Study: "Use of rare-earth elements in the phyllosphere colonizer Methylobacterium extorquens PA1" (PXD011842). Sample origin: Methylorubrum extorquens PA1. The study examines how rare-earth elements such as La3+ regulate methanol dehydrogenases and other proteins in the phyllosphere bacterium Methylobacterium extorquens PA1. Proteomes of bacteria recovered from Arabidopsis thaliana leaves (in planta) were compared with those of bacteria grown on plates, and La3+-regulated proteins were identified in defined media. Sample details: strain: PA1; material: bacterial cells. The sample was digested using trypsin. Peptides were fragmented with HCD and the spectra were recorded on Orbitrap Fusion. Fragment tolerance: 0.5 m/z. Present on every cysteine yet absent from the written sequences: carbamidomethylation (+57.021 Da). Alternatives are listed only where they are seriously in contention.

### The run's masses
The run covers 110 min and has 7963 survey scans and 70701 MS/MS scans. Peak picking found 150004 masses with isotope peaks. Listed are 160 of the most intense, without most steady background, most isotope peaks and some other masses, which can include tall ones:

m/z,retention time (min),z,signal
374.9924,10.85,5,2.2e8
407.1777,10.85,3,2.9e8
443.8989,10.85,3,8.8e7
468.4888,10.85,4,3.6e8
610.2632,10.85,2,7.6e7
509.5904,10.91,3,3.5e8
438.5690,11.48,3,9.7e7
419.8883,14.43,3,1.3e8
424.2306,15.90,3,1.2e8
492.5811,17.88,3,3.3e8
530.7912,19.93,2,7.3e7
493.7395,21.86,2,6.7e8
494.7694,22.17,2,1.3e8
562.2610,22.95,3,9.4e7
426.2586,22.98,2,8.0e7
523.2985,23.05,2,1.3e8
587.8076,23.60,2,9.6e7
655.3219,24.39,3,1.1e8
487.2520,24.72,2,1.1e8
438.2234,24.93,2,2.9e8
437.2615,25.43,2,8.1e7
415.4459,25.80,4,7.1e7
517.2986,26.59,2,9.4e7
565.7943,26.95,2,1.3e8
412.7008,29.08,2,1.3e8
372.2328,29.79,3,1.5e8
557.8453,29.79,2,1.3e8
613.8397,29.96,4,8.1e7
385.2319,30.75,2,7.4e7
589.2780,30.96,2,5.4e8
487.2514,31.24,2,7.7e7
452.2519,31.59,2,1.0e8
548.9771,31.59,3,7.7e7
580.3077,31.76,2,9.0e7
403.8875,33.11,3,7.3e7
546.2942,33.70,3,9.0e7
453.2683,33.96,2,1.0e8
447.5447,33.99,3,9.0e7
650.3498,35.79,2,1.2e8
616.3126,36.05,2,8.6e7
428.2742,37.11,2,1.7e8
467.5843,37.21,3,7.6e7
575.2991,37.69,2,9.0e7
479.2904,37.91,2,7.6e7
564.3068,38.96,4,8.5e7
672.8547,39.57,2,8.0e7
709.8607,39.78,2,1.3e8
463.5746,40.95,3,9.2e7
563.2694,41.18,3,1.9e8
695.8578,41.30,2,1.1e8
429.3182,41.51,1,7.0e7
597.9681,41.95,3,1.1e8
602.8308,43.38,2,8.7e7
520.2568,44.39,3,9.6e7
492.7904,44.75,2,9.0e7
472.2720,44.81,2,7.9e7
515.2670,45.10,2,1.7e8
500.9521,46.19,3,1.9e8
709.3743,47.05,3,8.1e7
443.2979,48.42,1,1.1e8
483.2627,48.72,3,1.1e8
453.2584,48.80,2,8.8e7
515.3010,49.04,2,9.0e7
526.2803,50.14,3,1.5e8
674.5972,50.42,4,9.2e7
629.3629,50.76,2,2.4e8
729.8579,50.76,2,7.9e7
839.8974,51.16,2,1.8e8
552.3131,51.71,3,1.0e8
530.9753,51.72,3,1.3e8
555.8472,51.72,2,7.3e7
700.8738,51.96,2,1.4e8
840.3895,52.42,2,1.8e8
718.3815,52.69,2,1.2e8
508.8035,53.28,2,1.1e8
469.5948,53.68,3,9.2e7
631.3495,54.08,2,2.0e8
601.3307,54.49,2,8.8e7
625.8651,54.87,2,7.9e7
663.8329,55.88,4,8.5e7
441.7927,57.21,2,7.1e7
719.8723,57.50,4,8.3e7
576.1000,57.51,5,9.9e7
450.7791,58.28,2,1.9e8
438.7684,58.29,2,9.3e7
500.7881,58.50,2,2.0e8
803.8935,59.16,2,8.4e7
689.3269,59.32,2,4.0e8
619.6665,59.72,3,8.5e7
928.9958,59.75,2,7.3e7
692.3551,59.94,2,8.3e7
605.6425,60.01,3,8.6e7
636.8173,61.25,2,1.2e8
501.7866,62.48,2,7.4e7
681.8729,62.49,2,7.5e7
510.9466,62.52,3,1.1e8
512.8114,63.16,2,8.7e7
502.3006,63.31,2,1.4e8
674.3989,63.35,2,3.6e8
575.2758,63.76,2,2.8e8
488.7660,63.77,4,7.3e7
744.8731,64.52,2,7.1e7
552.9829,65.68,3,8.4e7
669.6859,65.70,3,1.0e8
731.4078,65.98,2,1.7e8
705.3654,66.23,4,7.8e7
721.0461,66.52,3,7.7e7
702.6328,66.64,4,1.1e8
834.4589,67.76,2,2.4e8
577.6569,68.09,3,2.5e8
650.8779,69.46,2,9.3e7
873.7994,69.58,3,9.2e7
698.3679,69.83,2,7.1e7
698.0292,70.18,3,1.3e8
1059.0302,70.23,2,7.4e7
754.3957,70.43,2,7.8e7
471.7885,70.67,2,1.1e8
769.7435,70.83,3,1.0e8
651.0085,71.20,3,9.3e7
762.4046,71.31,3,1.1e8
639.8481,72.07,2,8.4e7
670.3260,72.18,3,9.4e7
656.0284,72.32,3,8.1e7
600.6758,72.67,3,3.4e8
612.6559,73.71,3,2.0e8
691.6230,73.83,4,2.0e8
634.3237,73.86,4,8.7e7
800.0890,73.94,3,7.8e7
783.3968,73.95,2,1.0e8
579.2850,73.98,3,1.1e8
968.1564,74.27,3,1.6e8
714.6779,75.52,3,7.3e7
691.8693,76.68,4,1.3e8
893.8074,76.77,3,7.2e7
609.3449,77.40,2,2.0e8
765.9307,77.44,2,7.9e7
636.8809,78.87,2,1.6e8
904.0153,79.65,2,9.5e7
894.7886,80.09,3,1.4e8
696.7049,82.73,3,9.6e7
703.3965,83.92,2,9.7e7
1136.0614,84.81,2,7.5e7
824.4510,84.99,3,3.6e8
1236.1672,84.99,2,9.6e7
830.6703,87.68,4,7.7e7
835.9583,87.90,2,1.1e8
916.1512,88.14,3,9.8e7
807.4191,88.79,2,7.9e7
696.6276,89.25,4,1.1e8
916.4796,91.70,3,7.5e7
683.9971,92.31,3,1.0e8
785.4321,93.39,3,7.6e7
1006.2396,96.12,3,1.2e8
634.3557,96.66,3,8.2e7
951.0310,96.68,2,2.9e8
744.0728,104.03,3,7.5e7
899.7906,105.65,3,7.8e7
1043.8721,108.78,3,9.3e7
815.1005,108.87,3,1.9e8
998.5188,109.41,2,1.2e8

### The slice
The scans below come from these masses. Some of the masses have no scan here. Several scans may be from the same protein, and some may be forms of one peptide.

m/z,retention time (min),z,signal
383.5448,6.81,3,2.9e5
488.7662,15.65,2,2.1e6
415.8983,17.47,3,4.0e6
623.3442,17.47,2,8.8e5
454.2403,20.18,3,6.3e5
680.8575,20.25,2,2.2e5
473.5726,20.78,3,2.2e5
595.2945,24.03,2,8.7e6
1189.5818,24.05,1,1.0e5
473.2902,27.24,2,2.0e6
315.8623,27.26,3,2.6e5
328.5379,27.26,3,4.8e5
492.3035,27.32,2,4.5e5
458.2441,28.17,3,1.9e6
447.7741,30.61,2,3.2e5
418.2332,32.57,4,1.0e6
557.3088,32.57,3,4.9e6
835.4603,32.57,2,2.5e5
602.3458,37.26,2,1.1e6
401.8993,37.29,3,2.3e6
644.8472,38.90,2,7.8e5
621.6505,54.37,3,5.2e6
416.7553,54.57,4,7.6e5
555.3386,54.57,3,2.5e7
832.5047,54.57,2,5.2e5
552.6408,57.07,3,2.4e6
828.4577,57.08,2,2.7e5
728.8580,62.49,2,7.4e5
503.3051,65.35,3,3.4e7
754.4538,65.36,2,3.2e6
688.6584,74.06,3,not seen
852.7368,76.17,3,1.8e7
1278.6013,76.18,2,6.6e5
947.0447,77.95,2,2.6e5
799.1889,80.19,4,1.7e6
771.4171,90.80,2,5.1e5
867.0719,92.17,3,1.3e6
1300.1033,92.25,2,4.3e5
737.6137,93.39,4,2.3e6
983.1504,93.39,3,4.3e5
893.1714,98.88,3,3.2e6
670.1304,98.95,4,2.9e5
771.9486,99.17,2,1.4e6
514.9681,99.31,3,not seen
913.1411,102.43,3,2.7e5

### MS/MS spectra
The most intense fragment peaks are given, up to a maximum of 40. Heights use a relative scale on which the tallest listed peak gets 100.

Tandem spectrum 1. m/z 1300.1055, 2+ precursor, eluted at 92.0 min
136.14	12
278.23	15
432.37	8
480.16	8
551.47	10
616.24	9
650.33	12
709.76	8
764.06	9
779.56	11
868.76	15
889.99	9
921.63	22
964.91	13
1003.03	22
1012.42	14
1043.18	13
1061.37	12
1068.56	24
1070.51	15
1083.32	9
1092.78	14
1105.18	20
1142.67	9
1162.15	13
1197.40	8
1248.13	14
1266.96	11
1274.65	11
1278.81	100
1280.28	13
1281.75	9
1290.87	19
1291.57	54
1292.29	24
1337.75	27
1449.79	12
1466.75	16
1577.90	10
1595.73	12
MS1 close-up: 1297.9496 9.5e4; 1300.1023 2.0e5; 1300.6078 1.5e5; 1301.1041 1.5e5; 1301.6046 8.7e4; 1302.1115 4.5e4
Labelled peaks: 480.16 -> y4, 551.47 -> y5, 650.33 -> y6, 779.56 -> y7, 921.63 -> y9, 1068.56 -> y10, 1337.75 -> y13, 1466.75 -> y14, 1595.73 -> y15, 1012.42 -> y19(2+), 1105.18 -> y21(2+), 1197.40 -> y23(2+), 278.23 -> b2, 1449.79 -> y14-17, 1003.03 -> y19-18(2+), 616.24 -> b6-18, 1291.57 -> p-18(2+), 136.14 -> immonium Y
First choice: [Carbamyl]-YALGEGIEKEEGPDFAAEVASMSR (85%)
From: Elongation factor Ts (tsf, A9W4G4, Methylorubrum extorquens)

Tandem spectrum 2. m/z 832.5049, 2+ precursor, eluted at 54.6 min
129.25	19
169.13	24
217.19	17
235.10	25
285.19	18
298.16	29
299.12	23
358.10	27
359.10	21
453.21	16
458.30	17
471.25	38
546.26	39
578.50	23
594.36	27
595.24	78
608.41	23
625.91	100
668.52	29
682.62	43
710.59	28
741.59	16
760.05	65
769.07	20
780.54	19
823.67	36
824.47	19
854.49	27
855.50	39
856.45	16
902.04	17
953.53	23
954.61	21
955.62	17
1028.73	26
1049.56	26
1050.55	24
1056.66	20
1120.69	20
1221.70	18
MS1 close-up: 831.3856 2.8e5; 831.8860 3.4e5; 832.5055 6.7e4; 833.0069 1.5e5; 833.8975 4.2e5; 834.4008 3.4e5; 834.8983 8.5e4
Labelled peaks: 471.25 -> y5, 608.41 -> y6, 780.54 -> b7, 1056.66 -> b9, 625.91 -> b11(2+), 682.62 -> b12(2+), 453.21 -> y5-18, 129.25 -> a1 or y1-18, 823.67 -> p-18(2+)
First choice: RVVIALQYIHGIGPK (90%)
From: Small ribosomal subunit protein uS13 (rpsM, A9W4R8, Methylorubrum extorquens)

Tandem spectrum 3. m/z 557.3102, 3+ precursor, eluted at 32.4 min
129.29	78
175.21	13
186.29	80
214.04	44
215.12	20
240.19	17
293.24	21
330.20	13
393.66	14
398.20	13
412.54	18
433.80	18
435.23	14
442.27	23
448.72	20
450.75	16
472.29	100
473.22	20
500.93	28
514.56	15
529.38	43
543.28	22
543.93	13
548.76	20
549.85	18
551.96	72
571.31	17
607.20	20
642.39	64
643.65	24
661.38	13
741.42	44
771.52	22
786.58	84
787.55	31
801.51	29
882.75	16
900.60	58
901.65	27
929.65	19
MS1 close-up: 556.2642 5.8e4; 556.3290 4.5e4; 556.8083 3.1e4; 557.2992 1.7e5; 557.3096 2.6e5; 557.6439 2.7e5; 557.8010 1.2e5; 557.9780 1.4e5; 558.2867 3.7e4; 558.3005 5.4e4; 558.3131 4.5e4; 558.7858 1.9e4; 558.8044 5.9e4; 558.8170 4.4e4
Labelled peaks: 175.21 -> y1, 472.29 -> y4, 293.24 -> y5(2+), 642.39 -> y6, 741.42 -> y7, 435.23 -> y8(2+), 607.20 -> y11(2+), 771.52 -> y14(2+), 571.31 -> b5, 801.51 -> b7, 929.65 -> b8, 543.28 -> b10(2+), 473.22 -> y4 iso1
First choice: KAEEITEKVGIPAER (99%)
From: Small ribosomal subunit protein uS13 (rpsM, A9W4R8, Methylorubrum extorquens)

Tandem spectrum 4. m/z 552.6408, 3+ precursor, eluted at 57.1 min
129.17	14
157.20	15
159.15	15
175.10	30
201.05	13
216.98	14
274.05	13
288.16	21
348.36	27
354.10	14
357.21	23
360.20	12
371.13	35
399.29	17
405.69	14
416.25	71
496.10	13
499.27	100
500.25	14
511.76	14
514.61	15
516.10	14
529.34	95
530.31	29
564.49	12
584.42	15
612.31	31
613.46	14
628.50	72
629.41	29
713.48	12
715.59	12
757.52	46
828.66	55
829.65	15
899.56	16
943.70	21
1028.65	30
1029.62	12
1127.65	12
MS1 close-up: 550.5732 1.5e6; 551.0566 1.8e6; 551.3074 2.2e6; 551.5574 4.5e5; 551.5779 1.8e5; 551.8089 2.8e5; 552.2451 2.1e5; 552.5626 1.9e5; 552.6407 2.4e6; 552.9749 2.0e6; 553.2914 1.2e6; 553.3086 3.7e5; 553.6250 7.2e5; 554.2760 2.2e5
Labelled peaks: 175.10 -> y1, 288.16 -> y2, 416.25 -> y3, 529.34 -> y4, 628.50 -> y5, 757.52 -> y6, 828.66 -> y7, 943.70 -> y8, 371.13 -> b3, 499.27 -> b4, 612.31 -> b5, 713.48 -> b6, 357.21 -> b6(2+), 899.56 -> b8, 1028.65 -> b9, 1127.65 -> b10, 564.49 -> b10(2+), 157.20 -> y1-18, 399.29 -> y3-17, 584.42 -> a5, 405.69 -> b7-18(2+) or y7-18(2+), 514.61 -> b9(2+) or y9-17(2+), 500.25 -> b4 iso1, 530.31 -> y4 iso1, 613.46 -> b5 iso1, 629.41 -> y5 iso1, 829.65 -> y7 iso1, 1029.62 -> b9 iso1
First choice: RVN[Deamidated]QLTDAEVLQIR (95%)
From: Small ribosomal subunit protein uS13 (rpsM, A9W4R8, Methylorubrum extorquens)

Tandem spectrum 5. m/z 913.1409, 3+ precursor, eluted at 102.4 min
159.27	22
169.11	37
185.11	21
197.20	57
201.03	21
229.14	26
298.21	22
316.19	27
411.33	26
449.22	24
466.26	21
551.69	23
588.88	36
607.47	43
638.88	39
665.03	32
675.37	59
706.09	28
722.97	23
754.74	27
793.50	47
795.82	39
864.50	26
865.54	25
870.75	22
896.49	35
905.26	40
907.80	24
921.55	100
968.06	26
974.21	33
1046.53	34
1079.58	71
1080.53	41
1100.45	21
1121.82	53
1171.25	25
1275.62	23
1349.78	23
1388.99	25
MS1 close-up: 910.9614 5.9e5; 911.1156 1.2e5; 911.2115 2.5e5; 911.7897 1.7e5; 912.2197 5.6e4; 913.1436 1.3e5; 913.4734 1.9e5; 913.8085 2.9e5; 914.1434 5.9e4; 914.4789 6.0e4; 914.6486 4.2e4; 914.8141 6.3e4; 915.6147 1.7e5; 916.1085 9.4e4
Labelled peaks: 607.47 -> y5, 793.50 -> y7, 864.50 -> y8, 921.55 -> y9, 1121.82 -> y11, 1349.78 -> y13, 675.37 -> y13(2+), 1079.58 -> b9, 588.88 -> b10(2+), 1275.62 -> b11, 1388.99 -> b12, 722.97 -> y14-18(2+), 1080.53 -> b9 iso1
First choice: RFGVYDDLLPVLPMSLGAGETTVMR (90%)
From: Penicillin-binding protein 1A (Mchl_3955, B7KYL5, Methylorubrum extorquens)

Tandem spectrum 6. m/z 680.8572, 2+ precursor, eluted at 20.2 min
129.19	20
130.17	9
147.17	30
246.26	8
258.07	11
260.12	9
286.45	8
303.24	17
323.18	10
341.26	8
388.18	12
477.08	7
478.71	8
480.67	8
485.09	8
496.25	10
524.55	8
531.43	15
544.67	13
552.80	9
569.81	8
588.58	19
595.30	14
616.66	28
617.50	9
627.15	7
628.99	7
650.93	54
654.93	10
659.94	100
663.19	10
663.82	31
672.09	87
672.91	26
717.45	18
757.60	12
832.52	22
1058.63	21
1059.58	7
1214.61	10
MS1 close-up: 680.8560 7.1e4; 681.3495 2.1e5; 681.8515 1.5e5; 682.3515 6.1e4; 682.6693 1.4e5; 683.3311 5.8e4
Labelled peaks: 147.17 -> y1, 246.26 -> y2, 303.24 -> y3, 717.45 -> y7, 616.66 -> y12(2+), 1058.63 -> b10, 1214.61 -> b12, 129.19 -> y1-18, 258.07 -> a2, 672.09 -> p-18(2+), 1059.58 -> b10 iso1
First choice: ERETGAITAEGVK (99%)
From: Penicillin-binding protein 1A (Mchl_3955, B7KYL5, Methylorubrum extorquens)

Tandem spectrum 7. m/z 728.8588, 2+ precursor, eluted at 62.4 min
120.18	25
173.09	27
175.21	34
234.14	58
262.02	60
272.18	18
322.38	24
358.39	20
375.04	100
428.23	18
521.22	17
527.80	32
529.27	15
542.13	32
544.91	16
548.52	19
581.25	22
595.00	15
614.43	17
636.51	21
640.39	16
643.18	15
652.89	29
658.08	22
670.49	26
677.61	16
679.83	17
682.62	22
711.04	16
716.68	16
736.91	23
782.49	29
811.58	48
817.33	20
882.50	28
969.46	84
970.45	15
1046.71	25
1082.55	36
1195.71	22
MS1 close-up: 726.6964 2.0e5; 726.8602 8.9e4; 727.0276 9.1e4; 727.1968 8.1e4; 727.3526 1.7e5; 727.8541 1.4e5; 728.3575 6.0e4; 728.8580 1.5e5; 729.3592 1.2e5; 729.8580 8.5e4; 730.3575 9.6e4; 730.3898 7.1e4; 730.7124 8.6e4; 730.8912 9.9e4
Labelled peaks: 175.21 -> y1, 811.58 -> y6, 882.50 -> y7, 969.46 -> y8, 1082.55 -> y9, 542.13 -> y9(2+), 1195.71 -> y10, 262.02 -> b2, 272.18 -> y2-18, 358.39 -> b3-17, 234.14 -> a2, 120.18 -> immonium F, 970.45 -> y8 iso1
First choice: NFLLSAEQTYDR (99%)
From: Penicillin-binding protein 1A (Mchl_3955, B7KYL5, Methylorubrum extorquens)

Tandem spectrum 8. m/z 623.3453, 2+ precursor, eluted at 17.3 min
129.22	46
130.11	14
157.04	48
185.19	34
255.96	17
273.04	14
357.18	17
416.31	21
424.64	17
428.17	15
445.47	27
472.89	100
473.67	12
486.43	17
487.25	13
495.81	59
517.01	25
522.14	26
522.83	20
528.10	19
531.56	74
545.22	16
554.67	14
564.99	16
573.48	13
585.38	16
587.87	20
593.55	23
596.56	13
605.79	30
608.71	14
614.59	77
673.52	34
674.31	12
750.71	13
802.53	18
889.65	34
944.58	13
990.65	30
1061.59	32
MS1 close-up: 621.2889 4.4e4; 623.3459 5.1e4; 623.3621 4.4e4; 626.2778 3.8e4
Labelled peaks: 545.22 -> y5, 673.52 -> y6, 802.53 -> y7, 889.65 -> y8, 445.47 -> y8(2+), 990.65 -> y9, 495.81 -> y9(2+), 1061.59 -> y10, 531.56 -> y10(2+), 587.87 -> y11(2+), 185.19 -> b2, 357.18 -> b4, 573.48 -> b6, 157.04 -> a2 or y1-18, 416.31 -> y4 or a5, 614.59 -> p-18(2+)
First choice: ALATSEKEGLAR (99%)
From: Aldo/keto reductase (BK022_13730, A0A1S1P582, Methylorubrum extorquens)

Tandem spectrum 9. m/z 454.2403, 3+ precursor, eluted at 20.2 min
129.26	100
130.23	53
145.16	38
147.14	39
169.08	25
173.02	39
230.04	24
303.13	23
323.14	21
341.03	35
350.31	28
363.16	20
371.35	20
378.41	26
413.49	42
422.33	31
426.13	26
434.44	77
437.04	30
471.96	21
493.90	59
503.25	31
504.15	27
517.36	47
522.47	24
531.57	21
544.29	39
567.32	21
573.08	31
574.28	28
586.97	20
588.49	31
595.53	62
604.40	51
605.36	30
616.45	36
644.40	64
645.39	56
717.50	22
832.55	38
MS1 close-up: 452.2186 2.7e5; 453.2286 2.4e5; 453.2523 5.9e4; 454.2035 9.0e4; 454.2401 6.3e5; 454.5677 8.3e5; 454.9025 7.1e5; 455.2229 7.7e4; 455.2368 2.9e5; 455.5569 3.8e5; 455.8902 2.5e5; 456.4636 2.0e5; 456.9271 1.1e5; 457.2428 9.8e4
The same neutral mass as scan 6, at another charge and at about the same time. The peaks in common include scan 6's y1, y3, y7 and y12(2+).
Labelled peaks: 147.14 -> y1, 303.13 -> y3, 503.25 -> y5, 604.40 -> y6, 717.50 -> y7, 616.45 -> y12(2+), 644.40 -> b6, 323.14 -> b6(2+), 350.31 -> y7-18(2+)
First choice: ERETGAITAEGVK (99%)
From: Penicillin-binding protein 1A (Mchl_3955, B7KYL5, Methylorubrum extorquens)

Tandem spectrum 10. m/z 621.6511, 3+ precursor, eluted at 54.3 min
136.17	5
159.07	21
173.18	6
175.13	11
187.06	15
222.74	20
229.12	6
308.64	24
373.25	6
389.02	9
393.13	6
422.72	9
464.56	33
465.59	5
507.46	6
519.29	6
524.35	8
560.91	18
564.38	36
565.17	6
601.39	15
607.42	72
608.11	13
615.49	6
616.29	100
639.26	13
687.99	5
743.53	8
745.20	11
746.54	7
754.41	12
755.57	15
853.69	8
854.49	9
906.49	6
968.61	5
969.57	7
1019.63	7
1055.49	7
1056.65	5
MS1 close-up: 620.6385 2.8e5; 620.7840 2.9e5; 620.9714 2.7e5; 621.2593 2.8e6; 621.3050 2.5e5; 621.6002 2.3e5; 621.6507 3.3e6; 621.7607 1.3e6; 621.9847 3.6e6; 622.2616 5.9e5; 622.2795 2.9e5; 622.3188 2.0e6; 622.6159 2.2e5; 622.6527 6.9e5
Labelled peaks: 175.13 -> y1, 222.74 -> y3(2+), 616.29 -> y5, 308.64 -> y5(2+), 373.25 -> y6(2+), 422.72 -> y7(2+), 560.91 -> y9(2+), 464.56 -> y11(3+), 564.38 -> y14(3+), 173.18 -> b1, 743.53 -> b6, 906.49 -> b7, 1019.63 -> b8, 745.20 -> y6 or y12-18(2+), 136.17 -> immonium Y
First choice: [Carbamyl]-EAIDRDYIVEGDLRR (80%)
From: Small ribosomal subunit protein uS13 (rpsM, A9W4R8, Methylorubrum extorquens), if the peptide is right

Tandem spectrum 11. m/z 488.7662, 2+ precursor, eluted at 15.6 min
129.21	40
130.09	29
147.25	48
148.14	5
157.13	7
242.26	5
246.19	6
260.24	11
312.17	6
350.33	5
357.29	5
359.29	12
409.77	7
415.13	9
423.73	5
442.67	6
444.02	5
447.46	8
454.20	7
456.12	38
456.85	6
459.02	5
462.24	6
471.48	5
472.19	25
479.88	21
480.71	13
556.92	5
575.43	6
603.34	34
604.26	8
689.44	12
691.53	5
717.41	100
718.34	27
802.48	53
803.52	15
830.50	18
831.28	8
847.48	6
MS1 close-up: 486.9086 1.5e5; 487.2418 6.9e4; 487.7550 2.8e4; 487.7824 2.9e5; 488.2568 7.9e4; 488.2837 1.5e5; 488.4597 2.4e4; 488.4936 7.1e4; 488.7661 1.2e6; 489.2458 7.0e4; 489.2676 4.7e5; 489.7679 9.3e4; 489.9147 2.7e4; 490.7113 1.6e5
Labelled peaks: 147.25 -> y1, 260.24 -> y2, 691.53 -> y6, 472.19 -> b4, 603.34 -> b5, 717.41 -> b6, 359.29 -> b6(2+), 830.50 -> b7, 242.26 -> y2-18, 454.20 -> b4-18, 129.21 -> a1, 689.44 -> a6, 802.48 -> a7 or y7-18, 479.88 -> p-18(2+), 604.26 -> b5 iso1, 718.34 -> b6 iso1
First choice: REVSMNIK (99%)
From: Small ribosomal subunit protein uS13 (rpsM, A9W4R8, Methylorubrum extorquens)

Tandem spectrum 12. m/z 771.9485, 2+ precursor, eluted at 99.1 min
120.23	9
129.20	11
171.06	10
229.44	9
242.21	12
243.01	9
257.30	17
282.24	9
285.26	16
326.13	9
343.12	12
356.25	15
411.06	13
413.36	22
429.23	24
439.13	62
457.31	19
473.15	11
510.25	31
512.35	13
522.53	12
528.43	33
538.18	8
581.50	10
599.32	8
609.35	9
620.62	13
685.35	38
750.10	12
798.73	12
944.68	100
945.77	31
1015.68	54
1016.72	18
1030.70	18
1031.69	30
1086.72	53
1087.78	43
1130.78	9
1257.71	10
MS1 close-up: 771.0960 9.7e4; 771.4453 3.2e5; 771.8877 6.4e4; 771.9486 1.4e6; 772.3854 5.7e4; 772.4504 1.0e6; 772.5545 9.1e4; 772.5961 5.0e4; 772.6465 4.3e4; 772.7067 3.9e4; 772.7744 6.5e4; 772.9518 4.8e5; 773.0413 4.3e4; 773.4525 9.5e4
Labelled peaks: 522.53 -> y4, 944.68 -> y8, 473.15 -> y8(2+), 1015.68 -> y9, 1086.72 -> y10, 457.31 -> b6, 528.43 -> b7, 599.32 -> b8, 129.20 -> y1-18, 242.21 -> y2-18, 326.13 -> b5-18, 510.25 -> b7-18, 429.23 -> a6, 120.23 -> immonium F, 945.77 -> y8 iso1, 1016.72 -> y9 iso1, 1087.78 -> y10 iso1
First choice: ATGGGLAAPIVLDFLK (90%)
From: Penicillin-binding protein 1A (Mchl_3955, B7KYL5, Methylorubrum extorquens)

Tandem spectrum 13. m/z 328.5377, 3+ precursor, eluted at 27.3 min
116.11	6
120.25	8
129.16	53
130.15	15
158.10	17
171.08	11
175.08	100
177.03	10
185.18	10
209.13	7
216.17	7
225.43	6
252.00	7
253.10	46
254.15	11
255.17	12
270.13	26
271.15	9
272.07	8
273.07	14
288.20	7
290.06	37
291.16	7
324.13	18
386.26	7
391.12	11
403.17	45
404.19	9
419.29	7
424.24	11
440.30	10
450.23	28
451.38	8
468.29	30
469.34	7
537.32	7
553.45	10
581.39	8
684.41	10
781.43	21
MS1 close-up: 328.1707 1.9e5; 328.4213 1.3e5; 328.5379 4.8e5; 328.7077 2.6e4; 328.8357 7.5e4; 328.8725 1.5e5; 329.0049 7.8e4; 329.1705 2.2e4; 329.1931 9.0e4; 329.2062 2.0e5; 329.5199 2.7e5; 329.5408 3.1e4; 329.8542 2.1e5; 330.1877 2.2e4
Labelled peaks: 175.08 -> y1, 290.06 -> y2, 403.17 -> y3, 270.13 -> b2, 468.29 -> b4, 581.39 -> b5, 158.10 -> y1-17, 273.07 -> y2-17, 253.10 -> b2-17, 450.23 -> b4-18, 404.19 -> y3 iso1, 451.38 -> b4-18 iso1, 469.34 -> b4 iso1
First choice: IRPTLIDR (90%)
From: Penicillin-binding protein 1A (Mchl_3955, B7KYL5, Methylorubrum extorquens)

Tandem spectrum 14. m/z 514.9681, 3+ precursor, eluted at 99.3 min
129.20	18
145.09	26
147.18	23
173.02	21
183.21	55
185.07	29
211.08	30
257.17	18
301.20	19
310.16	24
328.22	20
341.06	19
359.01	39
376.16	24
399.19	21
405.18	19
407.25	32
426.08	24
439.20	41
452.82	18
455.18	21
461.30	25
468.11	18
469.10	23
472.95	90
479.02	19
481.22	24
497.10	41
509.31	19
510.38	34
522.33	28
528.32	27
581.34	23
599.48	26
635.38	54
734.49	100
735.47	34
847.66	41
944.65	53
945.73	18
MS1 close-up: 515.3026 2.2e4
The same neutral mass as scan 12, in a different charge state and at about the same time. The peaks in common include that scan's b7, b8, y4, y8 and y8(2+).
Labelled peaks: 147.18 -> y1, 407.25 -> y3, 522.33 -> y4, 635.38 -> y5, 734.49 -> y6, 847.66 -> y7, 944.65 -> y8, 472.95 -> y8(2+), 528.32 -> b7, 599.48 -> b8, 405.18 -> b10(2+), 455.18 -> b11(2+), 129.20 -> y1-18, 510.38 -> b7-18, 581.34 -> b8-18, 145.09 -> a2, 509.31 -> p-18(3+), 735.47 -> y6 iso1, 945.73 -> y8 iso1
First choice: ATGGGLAAPIVLDFLK (99%)
From: Penicillin-binding protein 1A (Mchl_3955, B7KYL5, Methylorubrum extorquens)

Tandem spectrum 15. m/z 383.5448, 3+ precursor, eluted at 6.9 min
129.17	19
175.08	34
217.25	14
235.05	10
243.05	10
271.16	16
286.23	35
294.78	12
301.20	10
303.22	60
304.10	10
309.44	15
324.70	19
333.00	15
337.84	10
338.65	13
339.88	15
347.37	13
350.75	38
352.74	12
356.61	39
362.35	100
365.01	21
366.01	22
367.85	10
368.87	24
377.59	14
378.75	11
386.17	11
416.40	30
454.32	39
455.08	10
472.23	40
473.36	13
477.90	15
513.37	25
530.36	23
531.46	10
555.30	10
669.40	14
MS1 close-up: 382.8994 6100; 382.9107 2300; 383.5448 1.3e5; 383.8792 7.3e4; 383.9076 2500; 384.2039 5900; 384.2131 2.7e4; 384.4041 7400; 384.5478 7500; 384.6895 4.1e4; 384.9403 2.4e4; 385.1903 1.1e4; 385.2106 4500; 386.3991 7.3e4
Labelled peaks: 175.08 -> y1, 303.22 -> y2, 416.40 -> y3, 530.36 -> y4, 286.23 -> b2, 472.23 -> b4, 513.37 -> y4-17, 301.20 -> b5-18(2+), 129.17 -> a1, 377.59 -> p-18(3+), 473.36 -> b4 iso1, 531.46 -> y4 iso1
First choice: REVSM[Oxidation]NIKR (99%)
From: Small ribosomal subunit protein uS13 (rpsM, A9W4R8, Methylorubrum extorquens)

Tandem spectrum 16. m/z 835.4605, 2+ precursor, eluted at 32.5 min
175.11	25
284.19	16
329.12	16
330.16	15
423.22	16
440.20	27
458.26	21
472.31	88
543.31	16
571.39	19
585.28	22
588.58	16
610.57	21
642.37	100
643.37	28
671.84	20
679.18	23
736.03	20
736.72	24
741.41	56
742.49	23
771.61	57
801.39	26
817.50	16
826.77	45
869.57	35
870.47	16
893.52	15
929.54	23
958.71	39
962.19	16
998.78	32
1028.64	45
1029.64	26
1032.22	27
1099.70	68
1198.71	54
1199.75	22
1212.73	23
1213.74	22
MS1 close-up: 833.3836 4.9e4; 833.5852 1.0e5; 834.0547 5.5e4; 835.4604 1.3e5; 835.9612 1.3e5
The same neutral mass as scan 3, at another charge and at about the same time. Recurring here: scan 3's b5, b7, b8, y1, y4, y6, y7 and y14(2+).
Labelled peaks: 175.11 -> y1, 472.31 -> y4, 585.28 -> y5, 642.37 -> y6, 741.41 -> y7, 869.57 -> y8, 998.78 -> y9, 1099.70 -> y10, 1212.73 -> y11, 736.03 -> y13(2+), 771.61 -> y14(2+), 329.12 -> b3, 458.26 -> b4, 571.39 -> b5, 801.39 -> b7, 929.54 -> b8, 1028.64 -> b9, 1198.71 -> b11, 440.20 -> b4-18, 543.31 -> a5, 826.77 -> p-18(2+), 643.37 -> y6 iso1, 742.49 -> y7 iso1, 870.47 -> y8 iso1, 1029.64 -> b9 iso1, 1199.75 -> b11 iso1, 1213.74 -> y11 iso1
First choice: KAEEITEKVGIPAER (99%)
From: Small ribosomal subunit protein uS13 (rpsM, A9W4R8, Methylorubrum extorquens)

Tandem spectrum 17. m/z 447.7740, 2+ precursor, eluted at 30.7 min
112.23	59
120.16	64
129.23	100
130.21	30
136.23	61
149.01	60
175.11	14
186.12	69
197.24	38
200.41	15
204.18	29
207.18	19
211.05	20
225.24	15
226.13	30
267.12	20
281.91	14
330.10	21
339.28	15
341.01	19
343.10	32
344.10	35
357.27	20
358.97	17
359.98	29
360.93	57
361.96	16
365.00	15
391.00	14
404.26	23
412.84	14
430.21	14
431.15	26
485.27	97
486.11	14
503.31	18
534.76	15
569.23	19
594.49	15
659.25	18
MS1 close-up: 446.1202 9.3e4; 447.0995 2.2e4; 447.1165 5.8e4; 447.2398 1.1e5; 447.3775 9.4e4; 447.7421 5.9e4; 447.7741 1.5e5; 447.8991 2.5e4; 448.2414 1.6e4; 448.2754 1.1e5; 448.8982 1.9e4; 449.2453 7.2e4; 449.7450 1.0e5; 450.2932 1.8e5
Labelled peaks: 204.18 -> y2, 485.27 -> y5, 112.23 -> b1, 225.24 -> b2, 129.23 -> y1-18, 186.12 -> y2-18, 207.18 -> b2-18, 197.24 -> a2, 486.11 -> y5 iso1
First choice: [Gln->pyro-Glu]-QIGKPLAGK (95%)
From: Penicillin-binding protein 1A (Mchl_3955, B7KYL5, Methylorubrum extorquens)

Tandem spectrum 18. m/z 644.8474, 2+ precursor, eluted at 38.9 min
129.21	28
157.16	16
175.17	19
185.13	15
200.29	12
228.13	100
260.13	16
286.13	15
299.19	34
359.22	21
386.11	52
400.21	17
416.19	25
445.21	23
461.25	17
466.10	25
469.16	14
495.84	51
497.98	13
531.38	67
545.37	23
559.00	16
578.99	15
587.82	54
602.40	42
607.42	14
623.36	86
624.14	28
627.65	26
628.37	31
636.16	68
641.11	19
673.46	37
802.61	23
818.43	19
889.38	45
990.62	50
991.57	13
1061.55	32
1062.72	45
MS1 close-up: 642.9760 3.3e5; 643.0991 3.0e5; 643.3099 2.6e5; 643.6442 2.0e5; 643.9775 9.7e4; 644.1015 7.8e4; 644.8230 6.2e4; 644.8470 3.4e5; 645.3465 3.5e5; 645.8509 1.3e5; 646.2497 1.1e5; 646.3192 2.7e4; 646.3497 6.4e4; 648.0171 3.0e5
Compared with scan 8, the neutral mass is about 43.00 Da heavier. Recurring here: that scan's y7, y8, y8(2+), y9, y9(2+), y10, y10(2+) and y11(2+). Moved by the same mass: that scan's b2 to 228.13, b4 to 400.21.
Labelled peaks: 175.17 -> y1, 359.22 -> y3, 416.19 -> y4, 545.37 -> y5, 673.46 -> y6, 802.61 -> y7, 889.38 -> y8, 445.21 -> y8(2+), 990.62 -> y9, 495.84 -> y9(2+), 1061.55 -> y10, 531.38 -> y10(2+), 587.82 -> y11(2+), 228.13 -> b2, 299.19 -> b3, 400.21 -> b4, 157.16 -> y1-18, 578.99 -> y11-18(2+), 469.16 -> b5-18, 200.29 -> a2, 636.16 -> p-18(2+), 991.57 -> y9 iso1
First choice: [Carbamyl]-ALATSEKEGLAR (85%)
From: Aldo/keto reductase (BK022_13730, A0A1S1P582, Methylorubrum extorquens)

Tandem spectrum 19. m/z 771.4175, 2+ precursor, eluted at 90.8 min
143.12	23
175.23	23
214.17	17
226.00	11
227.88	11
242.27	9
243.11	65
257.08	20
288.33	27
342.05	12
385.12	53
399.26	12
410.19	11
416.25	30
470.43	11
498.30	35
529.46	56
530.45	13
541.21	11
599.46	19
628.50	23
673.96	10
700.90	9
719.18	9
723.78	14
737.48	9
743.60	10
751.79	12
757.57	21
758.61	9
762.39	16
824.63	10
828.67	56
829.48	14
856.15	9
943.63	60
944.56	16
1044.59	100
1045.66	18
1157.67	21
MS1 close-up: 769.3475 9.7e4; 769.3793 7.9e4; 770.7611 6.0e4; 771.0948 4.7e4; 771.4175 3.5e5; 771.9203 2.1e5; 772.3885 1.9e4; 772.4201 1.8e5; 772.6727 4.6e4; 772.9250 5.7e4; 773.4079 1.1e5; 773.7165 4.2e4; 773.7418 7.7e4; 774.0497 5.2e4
Compared with scan 4, this peptide measures about 114.08 Da lighter. Recurring here: scan 4's y1, y2, y3, y4, y5, y6, y7 and y8. Moved by the same mass: scan 4's b3 to 257.08 (b2 here), b4 to 385.12 (b3 here), b5 to 498.30 (b4 here), b6 to 599.46 (b5 here).
Labelled peaks: 175.23 -> y1, 288.33 -> y2, 416.25 -> y3, 529.46 -> y4, 628.50 -> y5, 757.57 -> y6, 828.67 -> y7, 943.63 -> y8, 1044.59 -> y9, 1157.67 -> y10, 143.12 -> b1, 257.08 -> b2, 385.12 -> b3, 498.30 -> b4, 599.46 -> b5, 399.26 -> y3-17, 470.43 -> a4, 762.39 -> p-18(2+), 530.45 -> y4 iso1, 758.61 -> y6 iso1, 829.48 -> y7 iso1, 944.56 -> y8 iso1, 1045.66 -> y9 iso1
First choice: [Carbamyl]-VNQLTDAEVLQIR (90%)
From: Small ribosomal subunit protein uS13 (rpsM, A9W4R8, Methylorubrum extorquens)

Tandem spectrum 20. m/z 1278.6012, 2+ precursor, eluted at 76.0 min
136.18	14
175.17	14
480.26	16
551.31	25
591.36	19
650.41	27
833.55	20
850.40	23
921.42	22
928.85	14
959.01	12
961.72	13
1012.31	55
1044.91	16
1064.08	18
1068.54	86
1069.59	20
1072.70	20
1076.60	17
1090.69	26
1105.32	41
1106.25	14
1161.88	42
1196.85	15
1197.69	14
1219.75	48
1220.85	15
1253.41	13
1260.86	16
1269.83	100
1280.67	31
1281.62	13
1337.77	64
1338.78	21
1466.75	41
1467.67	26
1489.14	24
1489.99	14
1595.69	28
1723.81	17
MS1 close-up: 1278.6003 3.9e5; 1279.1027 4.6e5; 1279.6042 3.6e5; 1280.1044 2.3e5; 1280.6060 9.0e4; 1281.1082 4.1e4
Against scan 1, this peptide measures about 43.01 Da lighter. Shared peaks include scan 1's y6, y9, y10, y13, y14, y15, y19(2+) and y21(2+).
Labelled peaks: 175.17 -> y1, 480.26 -> y4, 551.31 -> y5, 650.41 -> y6, 850.40 -> y8, 921.42 -> y9, 1068.54 -> y10, 1280.67 -> y12, 1337.77 -> y13, 1466.75 -> y14, 1595.69 -> y15, 1723.81 -> y16, 1012.31 -> y19(2+), 1076.60 -> y20(2+), 1105.32 -> y21(2+), 1161.88 -> y22(2+), 591.36 -> b6, 833.55 -> b8, 961.72 -> b9, 1090.69 -> b10, 1219.75 -> b11, 1072.70 -> b10-18, 1269.83 -> p-18(2+), 1069.59 -> y10 iso1, 1220.85 -> b11 iso1, 1281.62 -> y12 iso1, 1338.78 -> y13 iso1, 1467.67 -> y14 iso1
First choice: YALGEGIEKEEGPDFAAEVASMSR (99%)
From: Elongation factor Ts (tsf, A9W4G4, Methylorubrum extorquens)

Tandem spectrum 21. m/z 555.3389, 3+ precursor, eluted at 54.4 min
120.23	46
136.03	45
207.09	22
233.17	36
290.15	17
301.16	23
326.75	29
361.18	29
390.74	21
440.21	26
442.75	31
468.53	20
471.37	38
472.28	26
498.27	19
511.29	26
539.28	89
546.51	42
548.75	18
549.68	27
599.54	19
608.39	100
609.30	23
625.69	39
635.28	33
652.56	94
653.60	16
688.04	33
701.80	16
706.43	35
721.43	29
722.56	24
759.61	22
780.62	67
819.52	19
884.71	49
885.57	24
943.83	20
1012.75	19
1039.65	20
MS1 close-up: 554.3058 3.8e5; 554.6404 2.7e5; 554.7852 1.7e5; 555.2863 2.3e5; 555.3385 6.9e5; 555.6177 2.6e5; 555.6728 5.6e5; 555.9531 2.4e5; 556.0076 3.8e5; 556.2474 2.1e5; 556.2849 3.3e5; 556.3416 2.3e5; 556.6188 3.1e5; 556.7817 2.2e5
Same neutral mass as scan 2, in a different charge state and at about the same time. Shared peaks include that scan's b7, b11(2+), y5 and y6.
Labelled peaks: 301.16 -> y3, 471.37 -> y5, 608.39 -> y6, 721.43 -> y7, 361.18 -> y7(2+), 884.71 -> y8, 442.75 -> y8(2+), 1012.75 -> y9, 652.56 -> b6, 326.75 -> b6(2+), 780.62 -> b7, 390.74 -> b7(2+), 625.69 -> b11(2+), 759.61 -> b14(2+), 1039.65 -> b9-17, 468.53 -> b4 or b13-18(3+), 549.68 -> p-18(3+), 136.03 -> immonium Y, 609.30 -> y6 iso1, 653.60 -> b6 iso1, 885.57 -> y8 iso1
First choice: RVVIALQYIHGIGPK (99%)
From: Small ribosomal subunit protein uS13 (rpsM, A9W4R8, Methylorubrum extorquens)

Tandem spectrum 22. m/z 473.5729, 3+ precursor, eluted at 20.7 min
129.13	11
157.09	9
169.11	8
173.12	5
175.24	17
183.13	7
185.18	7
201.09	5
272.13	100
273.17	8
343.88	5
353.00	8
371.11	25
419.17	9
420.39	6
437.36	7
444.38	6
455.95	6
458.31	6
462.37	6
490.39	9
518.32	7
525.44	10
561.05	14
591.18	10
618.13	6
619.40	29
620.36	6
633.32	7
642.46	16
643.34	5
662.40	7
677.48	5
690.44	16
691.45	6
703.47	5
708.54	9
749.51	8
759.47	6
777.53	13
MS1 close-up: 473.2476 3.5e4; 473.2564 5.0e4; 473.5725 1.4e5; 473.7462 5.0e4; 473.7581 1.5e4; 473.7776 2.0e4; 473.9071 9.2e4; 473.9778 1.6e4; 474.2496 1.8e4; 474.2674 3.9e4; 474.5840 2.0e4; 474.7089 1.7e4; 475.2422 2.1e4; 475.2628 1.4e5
Labelled peaks: 175.24 -> y1, 272.13 -> y2, 642.46 -> y6, 490.39 -> b4, 619.40 -> b5, 690.44 -> b6, 777.53 -> b7, 759.47 -> b7-18, 129.13 -> a1, 462.37 -> a4, 620.36 -> b5 iso1, 643.34 -> y6 iso1, 691.45 -> b6 iso1
First choice: RAVYEASPASDPR (99%)
From: Homoserine O-acetyltransferase (metXA, A0AAX3WJT8, Methylorubrum extorquens)

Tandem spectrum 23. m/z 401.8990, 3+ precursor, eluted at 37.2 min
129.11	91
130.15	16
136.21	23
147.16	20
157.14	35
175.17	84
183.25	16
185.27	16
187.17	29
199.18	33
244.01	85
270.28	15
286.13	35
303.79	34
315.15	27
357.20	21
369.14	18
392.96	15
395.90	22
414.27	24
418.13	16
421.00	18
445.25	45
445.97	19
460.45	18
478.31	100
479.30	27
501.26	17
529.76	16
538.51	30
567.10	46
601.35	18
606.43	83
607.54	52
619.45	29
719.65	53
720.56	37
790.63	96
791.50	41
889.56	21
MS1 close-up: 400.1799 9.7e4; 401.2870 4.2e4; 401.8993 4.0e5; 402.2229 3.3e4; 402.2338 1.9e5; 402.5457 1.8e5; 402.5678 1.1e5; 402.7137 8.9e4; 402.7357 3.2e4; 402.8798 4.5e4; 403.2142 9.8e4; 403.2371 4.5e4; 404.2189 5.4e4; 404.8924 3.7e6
Labelled peaks: 175.17 -> y1, 478.31 -> y4, 606.43 -> y5, 303.79 -> y5(2+), 719.65 -> y6, 790.63 -> y7, 889.56 -> y8, 445.25 -> y8(2+), 538.51 -> y10(2+), 567.10 -> y11(2+), 129.11 -> b2, 315.15 -> b4, 414.27 -> b5, 157.14 -> y1-18, 479.30 -> y4 iso1, 791.50 -> y7 iso1
First choice: AGGEVAIKGFVR (99%)
From: Elongation factor Ts (tsf, A9W4G4, Methylorubrum extorquens)

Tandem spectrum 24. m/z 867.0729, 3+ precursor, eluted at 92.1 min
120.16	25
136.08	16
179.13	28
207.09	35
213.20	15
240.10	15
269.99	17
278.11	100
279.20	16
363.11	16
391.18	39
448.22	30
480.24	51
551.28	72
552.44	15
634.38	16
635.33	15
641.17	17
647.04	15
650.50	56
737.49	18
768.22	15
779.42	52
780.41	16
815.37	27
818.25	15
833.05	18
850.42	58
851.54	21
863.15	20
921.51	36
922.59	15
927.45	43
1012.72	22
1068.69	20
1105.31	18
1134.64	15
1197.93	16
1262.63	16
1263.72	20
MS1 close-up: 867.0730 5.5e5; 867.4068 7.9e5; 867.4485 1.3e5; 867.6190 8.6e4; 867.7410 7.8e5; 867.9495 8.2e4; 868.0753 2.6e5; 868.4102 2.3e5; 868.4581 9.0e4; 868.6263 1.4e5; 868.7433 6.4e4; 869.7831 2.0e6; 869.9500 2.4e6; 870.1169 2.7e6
The same neutral mass as scan 1, at another charge and at about the same time. Recurring here: scan 1's b2, y4, y5, y6, y7, y9 and y21(2+).
Labelled peaks: 480.24 -> y4, 551.28 -> y5, 650.50 -> y6, 779.42 -> y7, 850.42 -> y8, 921.51 -> y9, 641.17 -> y12(2+), 1105.31 -> y21(2+), 207.09 -> b1, 278.11 -> b2, 391.18 -> b3, 448.22 -> b4, 634.38 -> b6, 1262.63 -> b11, 179.13 -> a1, 120.16 -> immonium F, 136.08 -> immonium Y, 552.44 -> y5 iso1, 780.41 -> y7 iso1, 851.54 -> y8 iso1, 922.59 -> y9 iso1
First choice: [Carbamyl]-YALGEGIEKEEGPDFAAEVASMSR (90%)
From: Elongation factor Ts (tsf, A9W4G4, Methylorubrum extorquens)

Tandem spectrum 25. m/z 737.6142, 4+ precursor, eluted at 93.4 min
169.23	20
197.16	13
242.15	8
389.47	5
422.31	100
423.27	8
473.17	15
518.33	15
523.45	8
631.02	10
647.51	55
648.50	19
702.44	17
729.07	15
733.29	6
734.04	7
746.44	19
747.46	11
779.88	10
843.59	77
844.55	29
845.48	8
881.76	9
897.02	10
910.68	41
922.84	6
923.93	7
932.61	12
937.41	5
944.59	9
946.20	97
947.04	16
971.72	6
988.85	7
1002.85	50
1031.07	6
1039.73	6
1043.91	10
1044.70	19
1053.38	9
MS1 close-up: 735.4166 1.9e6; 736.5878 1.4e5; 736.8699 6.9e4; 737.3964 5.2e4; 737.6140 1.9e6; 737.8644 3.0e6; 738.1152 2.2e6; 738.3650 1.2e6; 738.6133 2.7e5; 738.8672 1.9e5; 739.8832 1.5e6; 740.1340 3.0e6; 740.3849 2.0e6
Labelled peaks: 389.47 -> y3, 518.33 -> y4, 647.51 -> y5, 746.44 -> y6, 843.59 -> y7, 422.31 -> y7(2+), 944.59 -> y8, 473.17 -> y8(2+), 242.15 -> b2, 910.68 -> b15(2+), 946.20 -> b16(2+), 631.02 -> b16(3+), 1002.85 -> b17(2+), 1053.38 -> b18(2+), 702.44 -> b18(3+), 1039.73 -> y9-18, 733.29 -> p-18(4+), 648.50 -> y5 iso1, 747.46 -> y6 iso1, 844.55 -> y7 iso1
First choice: LQTDHIDVYFMHGFDALTPVEETLR (90%)
From: Aldo/keto reductase (BK022_13730, A0A1S1P582, Methylorubrum extorquens)

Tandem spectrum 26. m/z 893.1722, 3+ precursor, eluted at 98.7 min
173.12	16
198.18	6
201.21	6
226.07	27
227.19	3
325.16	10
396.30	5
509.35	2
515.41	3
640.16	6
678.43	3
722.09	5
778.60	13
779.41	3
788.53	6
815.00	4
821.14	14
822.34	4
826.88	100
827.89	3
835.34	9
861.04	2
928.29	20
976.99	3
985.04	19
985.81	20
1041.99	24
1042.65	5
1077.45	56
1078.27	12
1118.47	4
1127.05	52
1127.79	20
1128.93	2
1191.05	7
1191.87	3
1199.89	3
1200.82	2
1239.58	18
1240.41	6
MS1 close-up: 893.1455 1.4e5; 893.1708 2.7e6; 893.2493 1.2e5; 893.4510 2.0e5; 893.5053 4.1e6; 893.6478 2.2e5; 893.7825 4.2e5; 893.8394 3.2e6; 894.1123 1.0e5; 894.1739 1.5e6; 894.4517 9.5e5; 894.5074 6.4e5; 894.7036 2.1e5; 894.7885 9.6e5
Labelled peaks: 515.41 -> y5, 1199.89 -> y11, 678.43 -> y12(2+), 722.09 -> y13(2+), 778.60 -> y14(2+), 835.34 -> y15(2+), 928.29 -> y16(2+), 985.04 -> y17(2+), 1041.99 -> y18(2+), 1077.45 -> y19(2+), 1127.05 -> y20(2+), 1191.05 -> y21(2+), 1239.58 -> y22(2+), 826.88 -> y22(3+), 201.21 -> b2, 173.12 -> a2, 1200.82 -> y11 iso1
First choice: TVPQVALNWLLSRPTVCNIVIGAR (99%)
From: Aldo/keto reductase (BK022_13730, A0A1S1P582, Methylorubrum extorquens)

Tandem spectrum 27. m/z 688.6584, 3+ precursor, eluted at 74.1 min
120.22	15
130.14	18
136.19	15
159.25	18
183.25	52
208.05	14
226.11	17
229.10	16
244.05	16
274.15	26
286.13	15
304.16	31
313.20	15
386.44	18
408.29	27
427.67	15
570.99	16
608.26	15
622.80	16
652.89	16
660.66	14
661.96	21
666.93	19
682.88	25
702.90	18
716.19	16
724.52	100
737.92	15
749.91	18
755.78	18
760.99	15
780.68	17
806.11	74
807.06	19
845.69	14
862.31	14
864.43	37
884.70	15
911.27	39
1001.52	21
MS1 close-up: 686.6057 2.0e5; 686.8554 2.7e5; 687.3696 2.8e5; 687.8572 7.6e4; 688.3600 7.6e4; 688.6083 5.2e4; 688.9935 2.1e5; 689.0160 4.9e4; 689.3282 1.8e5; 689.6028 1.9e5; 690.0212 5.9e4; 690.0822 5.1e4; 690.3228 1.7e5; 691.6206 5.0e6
Labelled peaks: 304.16 -> y2, 864.43 -> y7, 1001.52 -> y8, 724.52 -> y11(2+), 806.11 -> y12(2+), 862.31 -> y13(2+), 911.27 -> y14(2+), 244.05 -> b2, 749.91 -> b12(2+), 286.13 -> y2-18, 666.93 -> y10-18(2+), 226.11 -> b2-18, 313.20 -> a3, 682.88 -> p-18(3+), 120.22 -> immonium F, 136.19 -> immonium Y, 159.25 -> immonium W
First choice: ENPIYPYWHQIGFDER (99%)
From: Aldo/keto reductase (BK022_13730, A0A1S1P582, Methylorubrum extorquens)

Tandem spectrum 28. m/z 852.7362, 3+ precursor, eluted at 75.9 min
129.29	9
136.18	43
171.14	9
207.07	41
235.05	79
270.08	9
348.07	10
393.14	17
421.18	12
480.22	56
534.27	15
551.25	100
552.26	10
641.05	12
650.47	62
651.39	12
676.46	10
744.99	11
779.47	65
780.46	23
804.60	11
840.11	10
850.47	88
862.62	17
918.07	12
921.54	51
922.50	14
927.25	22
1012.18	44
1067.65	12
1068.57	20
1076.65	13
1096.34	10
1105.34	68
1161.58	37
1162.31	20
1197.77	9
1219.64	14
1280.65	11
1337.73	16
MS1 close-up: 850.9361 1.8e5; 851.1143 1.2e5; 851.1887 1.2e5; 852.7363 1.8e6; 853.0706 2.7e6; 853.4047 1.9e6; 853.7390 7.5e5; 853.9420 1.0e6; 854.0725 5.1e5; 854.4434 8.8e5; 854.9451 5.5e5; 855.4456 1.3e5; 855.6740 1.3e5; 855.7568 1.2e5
The same neutral mass as scan 20, in a different charge state and at about the same time. The peaks in common include that scan's y9, y10, y12, y13, y19(2+), y20(2+), y21(2+) and y22(2+).
Labelled peaks: 393.14 -> y3, 480.22 -> y4, 551.25 -> y5, 650.47 -> y6, 779.47 -> y7, 850.47 -> y8, 921.54 -> y9, 1068.57 -> y10, 1280.65 -> y12, 641.05 -> y12(2+), 1337.73 -> y13, 862.62 -> y16(2+), 927.25 -> y17(2+), 1012.18 -> y19(2+), 1076.65 -> y20(2+), 1105.34 -> y21(2+), 1161.58 -> y22(2+), 235.05 -> b2, 348.07 -> b3, 534.27 -> b5, 1219.64 -> b11, 744.99 -> b14(2+), 918.07 -> y17-18(2+), 1067.65 -> y20-18(2+), 1096.34 -> y21-18(2+), 207.07 -> a2, 676.46 -> a7, 136.18 -> immonium Y, 552.26 -> y5 iso1, 651.39 -> y6 iso1, 780.46 -> y7 iso1, 922.50 -> y9 iso1
First choice: YALGEGIEKEEGPDFAAEVASMSR (99%)
From: Elongation factor Ts (tsf, A9W4G4, Methylorubrum extorquens)

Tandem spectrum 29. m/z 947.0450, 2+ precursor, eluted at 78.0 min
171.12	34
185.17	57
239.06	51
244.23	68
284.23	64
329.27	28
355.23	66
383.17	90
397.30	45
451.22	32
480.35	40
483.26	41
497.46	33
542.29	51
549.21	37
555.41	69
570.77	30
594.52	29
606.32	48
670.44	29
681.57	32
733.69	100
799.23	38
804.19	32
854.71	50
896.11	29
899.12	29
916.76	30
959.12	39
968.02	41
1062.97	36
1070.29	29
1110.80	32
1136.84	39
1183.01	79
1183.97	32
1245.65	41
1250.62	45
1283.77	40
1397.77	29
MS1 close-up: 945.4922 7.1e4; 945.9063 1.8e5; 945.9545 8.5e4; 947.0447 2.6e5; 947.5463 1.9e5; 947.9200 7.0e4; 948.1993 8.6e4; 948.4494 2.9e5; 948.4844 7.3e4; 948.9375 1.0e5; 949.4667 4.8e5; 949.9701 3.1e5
Labelled peaks: 244.23 -> y2, 542.29 -> y5, 854.71 -> y8, 1283.77 -> y13, 1397.77 -> y14, 185.17 -> b2, 284.23 -> b3, 383.17 -> b4, 1110.80 -> b12
First choice: LAVVLNTN[Deamidated]GGVAQIGLQPK (90%)
From: Penicillin-binding protein 1A (Mchl_3955, B7KYL5, Methylorubrum extorquens)

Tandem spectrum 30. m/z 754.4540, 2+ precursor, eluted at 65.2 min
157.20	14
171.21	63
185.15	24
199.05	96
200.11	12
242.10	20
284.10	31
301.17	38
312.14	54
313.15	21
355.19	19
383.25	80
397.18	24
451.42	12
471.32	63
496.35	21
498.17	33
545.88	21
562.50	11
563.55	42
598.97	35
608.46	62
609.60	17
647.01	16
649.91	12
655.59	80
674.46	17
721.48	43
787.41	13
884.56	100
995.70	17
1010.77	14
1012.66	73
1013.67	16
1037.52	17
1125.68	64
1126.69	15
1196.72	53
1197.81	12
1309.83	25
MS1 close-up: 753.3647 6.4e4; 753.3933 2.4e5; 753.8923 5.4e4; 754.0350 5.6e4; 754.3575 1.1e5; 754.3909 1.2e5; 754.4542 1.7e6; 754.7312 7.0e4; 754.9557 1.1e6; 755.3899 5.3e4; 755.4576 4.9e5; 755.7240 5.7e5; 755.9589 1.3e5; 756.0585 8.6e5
Against scan 21, this peptide measures about 156.10 Da lighter. Shared peaks include that scan's y3, y5, y6, y7, y8 and y9. Shifted by that mass: scan 21's b6 to 496.35 (b5 here).
Labelled peaks: 301.17 -> y3, 471.32 -> y5, 608.46 -> y6, 721.48 -> y7, 884.56 -> y8, 1012.66 -> y9, 1125.68 -> y10, 563.55 -> y10(2+), 1196.72 -> y11, 598.97 -> y11(2+), 1309.83 -> y12, 655.59 -> y12(2+), 199.05 -> b2, 312.14 -> b3, 383.25 -> b4, 496.35 -> b5, 787.41 -> b7, 1037.52 -> b9, 397.18 -> y4-17, 171.21 -> a2, 609.60 -> y6 iso1, 1013.67 -> y9 iso1, 1126.69 -> y10 iso1, 1197.81 -> y11 iso1
First choice: VVIALQYIHGIGPK (99%)
From: Small ribosomal subunit protein uS13 (rpsM, A9W4R8, Methylorubrum extorquens)

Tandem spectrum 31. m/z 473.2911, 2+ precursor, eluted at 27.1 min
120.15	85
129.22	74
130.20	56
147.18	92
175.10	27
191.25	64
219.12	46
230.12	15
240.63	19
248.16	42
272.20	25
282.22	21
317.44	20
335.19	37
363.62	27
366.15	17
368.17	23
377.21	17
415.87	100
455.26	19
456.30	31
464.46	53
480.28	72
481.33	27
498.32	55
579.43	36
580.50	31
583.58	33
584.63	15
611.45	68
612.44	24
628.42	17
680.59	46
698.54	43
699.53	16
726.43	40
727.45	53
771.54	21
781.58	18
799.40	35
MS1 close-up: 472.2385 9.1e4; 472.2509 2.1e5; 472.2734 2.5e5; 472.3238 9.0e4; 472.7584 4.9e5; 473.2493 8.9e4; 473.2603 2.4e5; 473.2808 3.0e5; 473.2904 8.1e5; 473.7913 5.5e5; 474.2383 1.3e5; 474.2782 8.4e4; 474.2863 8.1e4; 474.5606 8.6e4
Labelled peaks: 147.18 -> y1, 248.16 -> y2, 335.19 -> y3, 415.87 -> y7(2+), 272.20 -> b2, 498.32 -> b4, 611.45 -> b5, 698.54 -> b6, 799.40 -> b7, 230.12 -> y2-18, 368.17 -> b3-17, 480.28 -> b4-18, 781.58 -> b7-18, 771.54 -> a7, 464.46 -> p-18(2+), 612.44 -> b5 iso1, 699.53 -> b6 iso1
First choice: DRLLISTK (99%)
From: Aldo/keto reductase (BK022_13730, A0A1S1P582, Methylorubrum extorquens)

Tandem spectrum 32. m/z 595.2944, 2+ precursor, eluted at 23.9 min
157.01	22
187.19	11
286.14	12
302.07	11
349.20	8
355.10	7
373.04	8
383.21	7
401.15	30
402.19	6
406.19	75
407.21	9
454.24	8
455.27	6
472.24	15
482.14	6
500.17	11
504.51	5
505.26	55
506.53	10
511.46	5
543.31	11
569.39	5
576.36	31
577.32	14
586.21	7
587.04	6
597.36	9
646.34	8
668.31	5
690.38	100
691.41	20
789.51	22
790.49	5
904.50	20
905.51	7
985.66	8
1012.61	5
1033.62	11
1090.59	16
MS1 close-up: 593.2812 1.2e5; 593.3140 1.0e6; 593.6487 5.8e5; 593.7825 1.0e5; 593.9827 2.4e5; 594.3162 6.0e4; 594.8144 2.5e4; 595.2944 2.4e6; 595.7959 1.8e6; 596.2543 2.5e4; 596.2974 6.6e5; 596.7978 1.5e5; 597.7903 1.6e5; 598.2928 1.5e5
Labelled peaks: 349.20 -> y3, 406.19 -> y4, 505.26 -> y5, 576.36 -> y6, 690.38 -> y7, 789.51 -> y8, 904.50 -> y9, 1033.62 -> y10, 1090.59 -> y11, 157.01 -> b2, 286.14 -> b3, 401.15 -> b4, 500.17 -> b5, 383.21 -> b4-18, 482.14 -> b5-18, 668.31 -> b7-17, 373.04 -> a4, 472.24 -> a5, 402.19 -> b4 iso1, 407.21 -> y4 iso1, 577.32 -> y6 iso1, 691.41 -> y7 iso1, 790.49 -> y8 iso1, 905.51 -> y9 iso1
First choice: VGEDVNAVGSSR (99%)
From: Aldo/keto reductase (BK022_13730, A0A1S1P582, Methylorubrum extorquens)

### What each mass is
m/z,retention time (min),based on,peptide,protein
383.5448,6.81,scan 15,REVSM[Oxidation]NIKR,rpsM
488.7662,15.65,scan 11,REVSMNIK,rpsM
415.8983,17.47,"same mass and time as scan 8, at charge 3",ALATSEKEGLAR,Aldo/keto reductase (A0A1S1P582)
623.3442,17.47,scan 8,ALATSEKEGLAR,Aldo/keto reductase (A0A1S1P582)
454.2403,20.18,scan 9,ERETGAITAEGVK,Penicillin-binding protein 1A (B7KYL5)
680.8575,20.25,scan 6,ERETGAITAEGVK,Penicillin-binding protein 1A (B7KYL5)
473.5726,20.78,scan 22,RAVYEASPASDPR,metXA
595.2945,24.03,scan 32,VGEDVNAVGSSR,Aldo/keto reductase (A0A1S1P582)
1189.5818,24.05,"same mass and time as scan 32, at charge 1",VGEDVNAVGSSR,Aldo/keto reductase (A0A1S1P582)
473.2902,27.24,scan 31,DRLLISTK,Aldo/keto reductase (A0A1S1P582)
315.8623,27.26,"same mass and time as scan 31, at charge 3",DRLLISTK,Aldo/keto reductase (A0A1S1P582)
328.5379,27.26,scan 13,IRPTLIDR,Penicillin-binding protein 1A (B7KYL5)
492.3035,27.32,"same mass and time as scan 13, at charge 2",IRPTLIDR,Penicillin-binding protein 1A (B7KYL5)
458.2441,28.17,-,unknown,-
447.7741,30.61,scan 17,[Gln->pyro-Glu]-QIGKPLAGK,Penicillin-binding protein 1A (B7KYL5)
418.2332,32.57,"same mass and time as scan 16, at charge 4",KAEEITEKVGIPAER,rpsM
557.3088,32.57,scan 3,KAEEITEKVGIPAER,rpsM
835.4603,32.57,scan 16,KAEEITEKVGIPAER,rpsM
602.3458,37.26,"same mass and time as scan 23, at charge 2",AGGEVAIKGFVR,tsf
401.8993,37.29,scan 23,AGGEVAIKGFVR,tsf
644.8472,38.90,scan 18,[Carbamyl]-ALATSEKEGLAR,Aldo/keto reductase (A0A1S1P582)
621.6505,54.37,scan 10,[Carbamyl]-EAIDRDYIVEGDLRR (uncertain),"rpsM, if the peptide is right"
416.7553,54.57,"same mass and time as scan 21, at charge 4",RVVIALQYIHGIGPK,rpsM
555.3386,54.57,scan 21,RVVIALQYIHGIGPK,rpsM
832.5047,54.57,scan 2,RVVIALQYIHGIGPK,rpsM
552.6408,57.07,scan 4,RVN[Deamidated]QLTDAEVLQIR,rpsM
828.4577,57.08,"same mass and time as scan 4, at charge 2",RVN[Deamidated]QLTDAEVLQIR,rpsM
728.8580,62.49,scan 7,NFLLSAEQTYDR,Penicillin-binding protein 1A (B7KYL5)
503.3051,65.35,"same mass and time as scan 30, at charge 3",VVIALQYIHGIGPK,rpsM
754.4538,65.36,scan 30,VVIALQYIHGIGPK,rpsM
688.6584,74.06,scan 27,ENPIYPYWHQIGFDER,Aldo/keto reductase (A0A1S1P582)
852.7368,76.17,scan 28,YALGEGIEKEEGPDFAAEVASMSR,tsf
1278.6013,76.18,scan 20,YALGEGIEKEEGPDFAAEVASMSR,tsf
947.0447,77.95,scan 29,LAVVLNTN[Deamidated]GGVAQIGLQPK,Penicillin-binding protein 1A (B7KYL5)
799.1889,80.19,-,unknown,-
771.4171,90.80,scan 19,[Carbamyl]-VNQLTDAEVLQIR,rpsM
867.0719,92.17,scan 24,[Carbamyl]-YALGEGIEKEEGPDFAAEVASMSR,tsf
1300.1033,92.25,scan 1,[Carbamyl]-YALGEGIEKEEGPDFAAEVASMSR,tsf
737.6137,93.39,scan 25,LQTDHIDVYFMHGFDALTPVEETLR,Aldo/keto reductase (A0A1S1P582)
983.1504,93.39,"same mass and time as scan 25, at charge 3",LQTDHIDVYFMHGFDALTPVEETLR,Aldo/keto reductase (A0A1S1P582)
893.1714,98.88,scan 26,TVPQVALNWLLSRPTVCNIVIGAR,Aldo/keto reductase (A0A1S1P582)
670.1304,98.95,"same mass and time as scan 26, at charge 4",TVPQVALNWLLSRPTVCNIVIGAR,Aldo/keto reductase (A0A1S1P582)
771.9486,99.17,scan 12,ATGGGLAAPIVLDFLK,Penicillin-binding protein 1A (B7KYL5)
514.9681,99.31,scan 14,ATGGGLAAPIVLDFLK,Penicillin-binding protein 1A (B7KYL5)
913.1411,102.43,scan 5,RFGVYDDLLPVLPMSLGAGETTVMR,Penicillin-binding protein 1A (B7KYL5)

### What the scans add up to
- Scans 1, 20, 23, 24 and 28: 2 peptides of Elongation factor Ts (tsf, A9W4G4, Methylorubrum extorquens). These scans cover residues 271-306 of its 306 residues.
- Scans 2, 3, 4, 11, 15, 16, 19, 21 and 30: 7 peptides of Small ribosomal subunit protein uS13 (rpsM, A9W4R8, Methylorubrum extorquens). These scans cover residues 14-57 and 72-80 of its 122 residues. Scan 10 may belong here too.
- Scans 5, 6, 7, 9, 12, 13, 14, 17 and 29: 7 peptides of Penicillin-binding protein 1A (Mchl_3955, B7KYL5, Methylorubrum extorquens). These scans cover residues 131-142, 358-376, 386-398, 556-580, 595-602, 669-677 and 714-729 of its 805 residues.
- Scans 8, 18, 25, 26, 27, 31 and 32: 6 peptides of Aldo/keto reductase (BK022_13730, A0A1S1P582, Methylorubrum extorquens). These scans cover residues 80-87, 92-103, 117-141, 168-179, 269-292 and 322-337 of its 344 residues.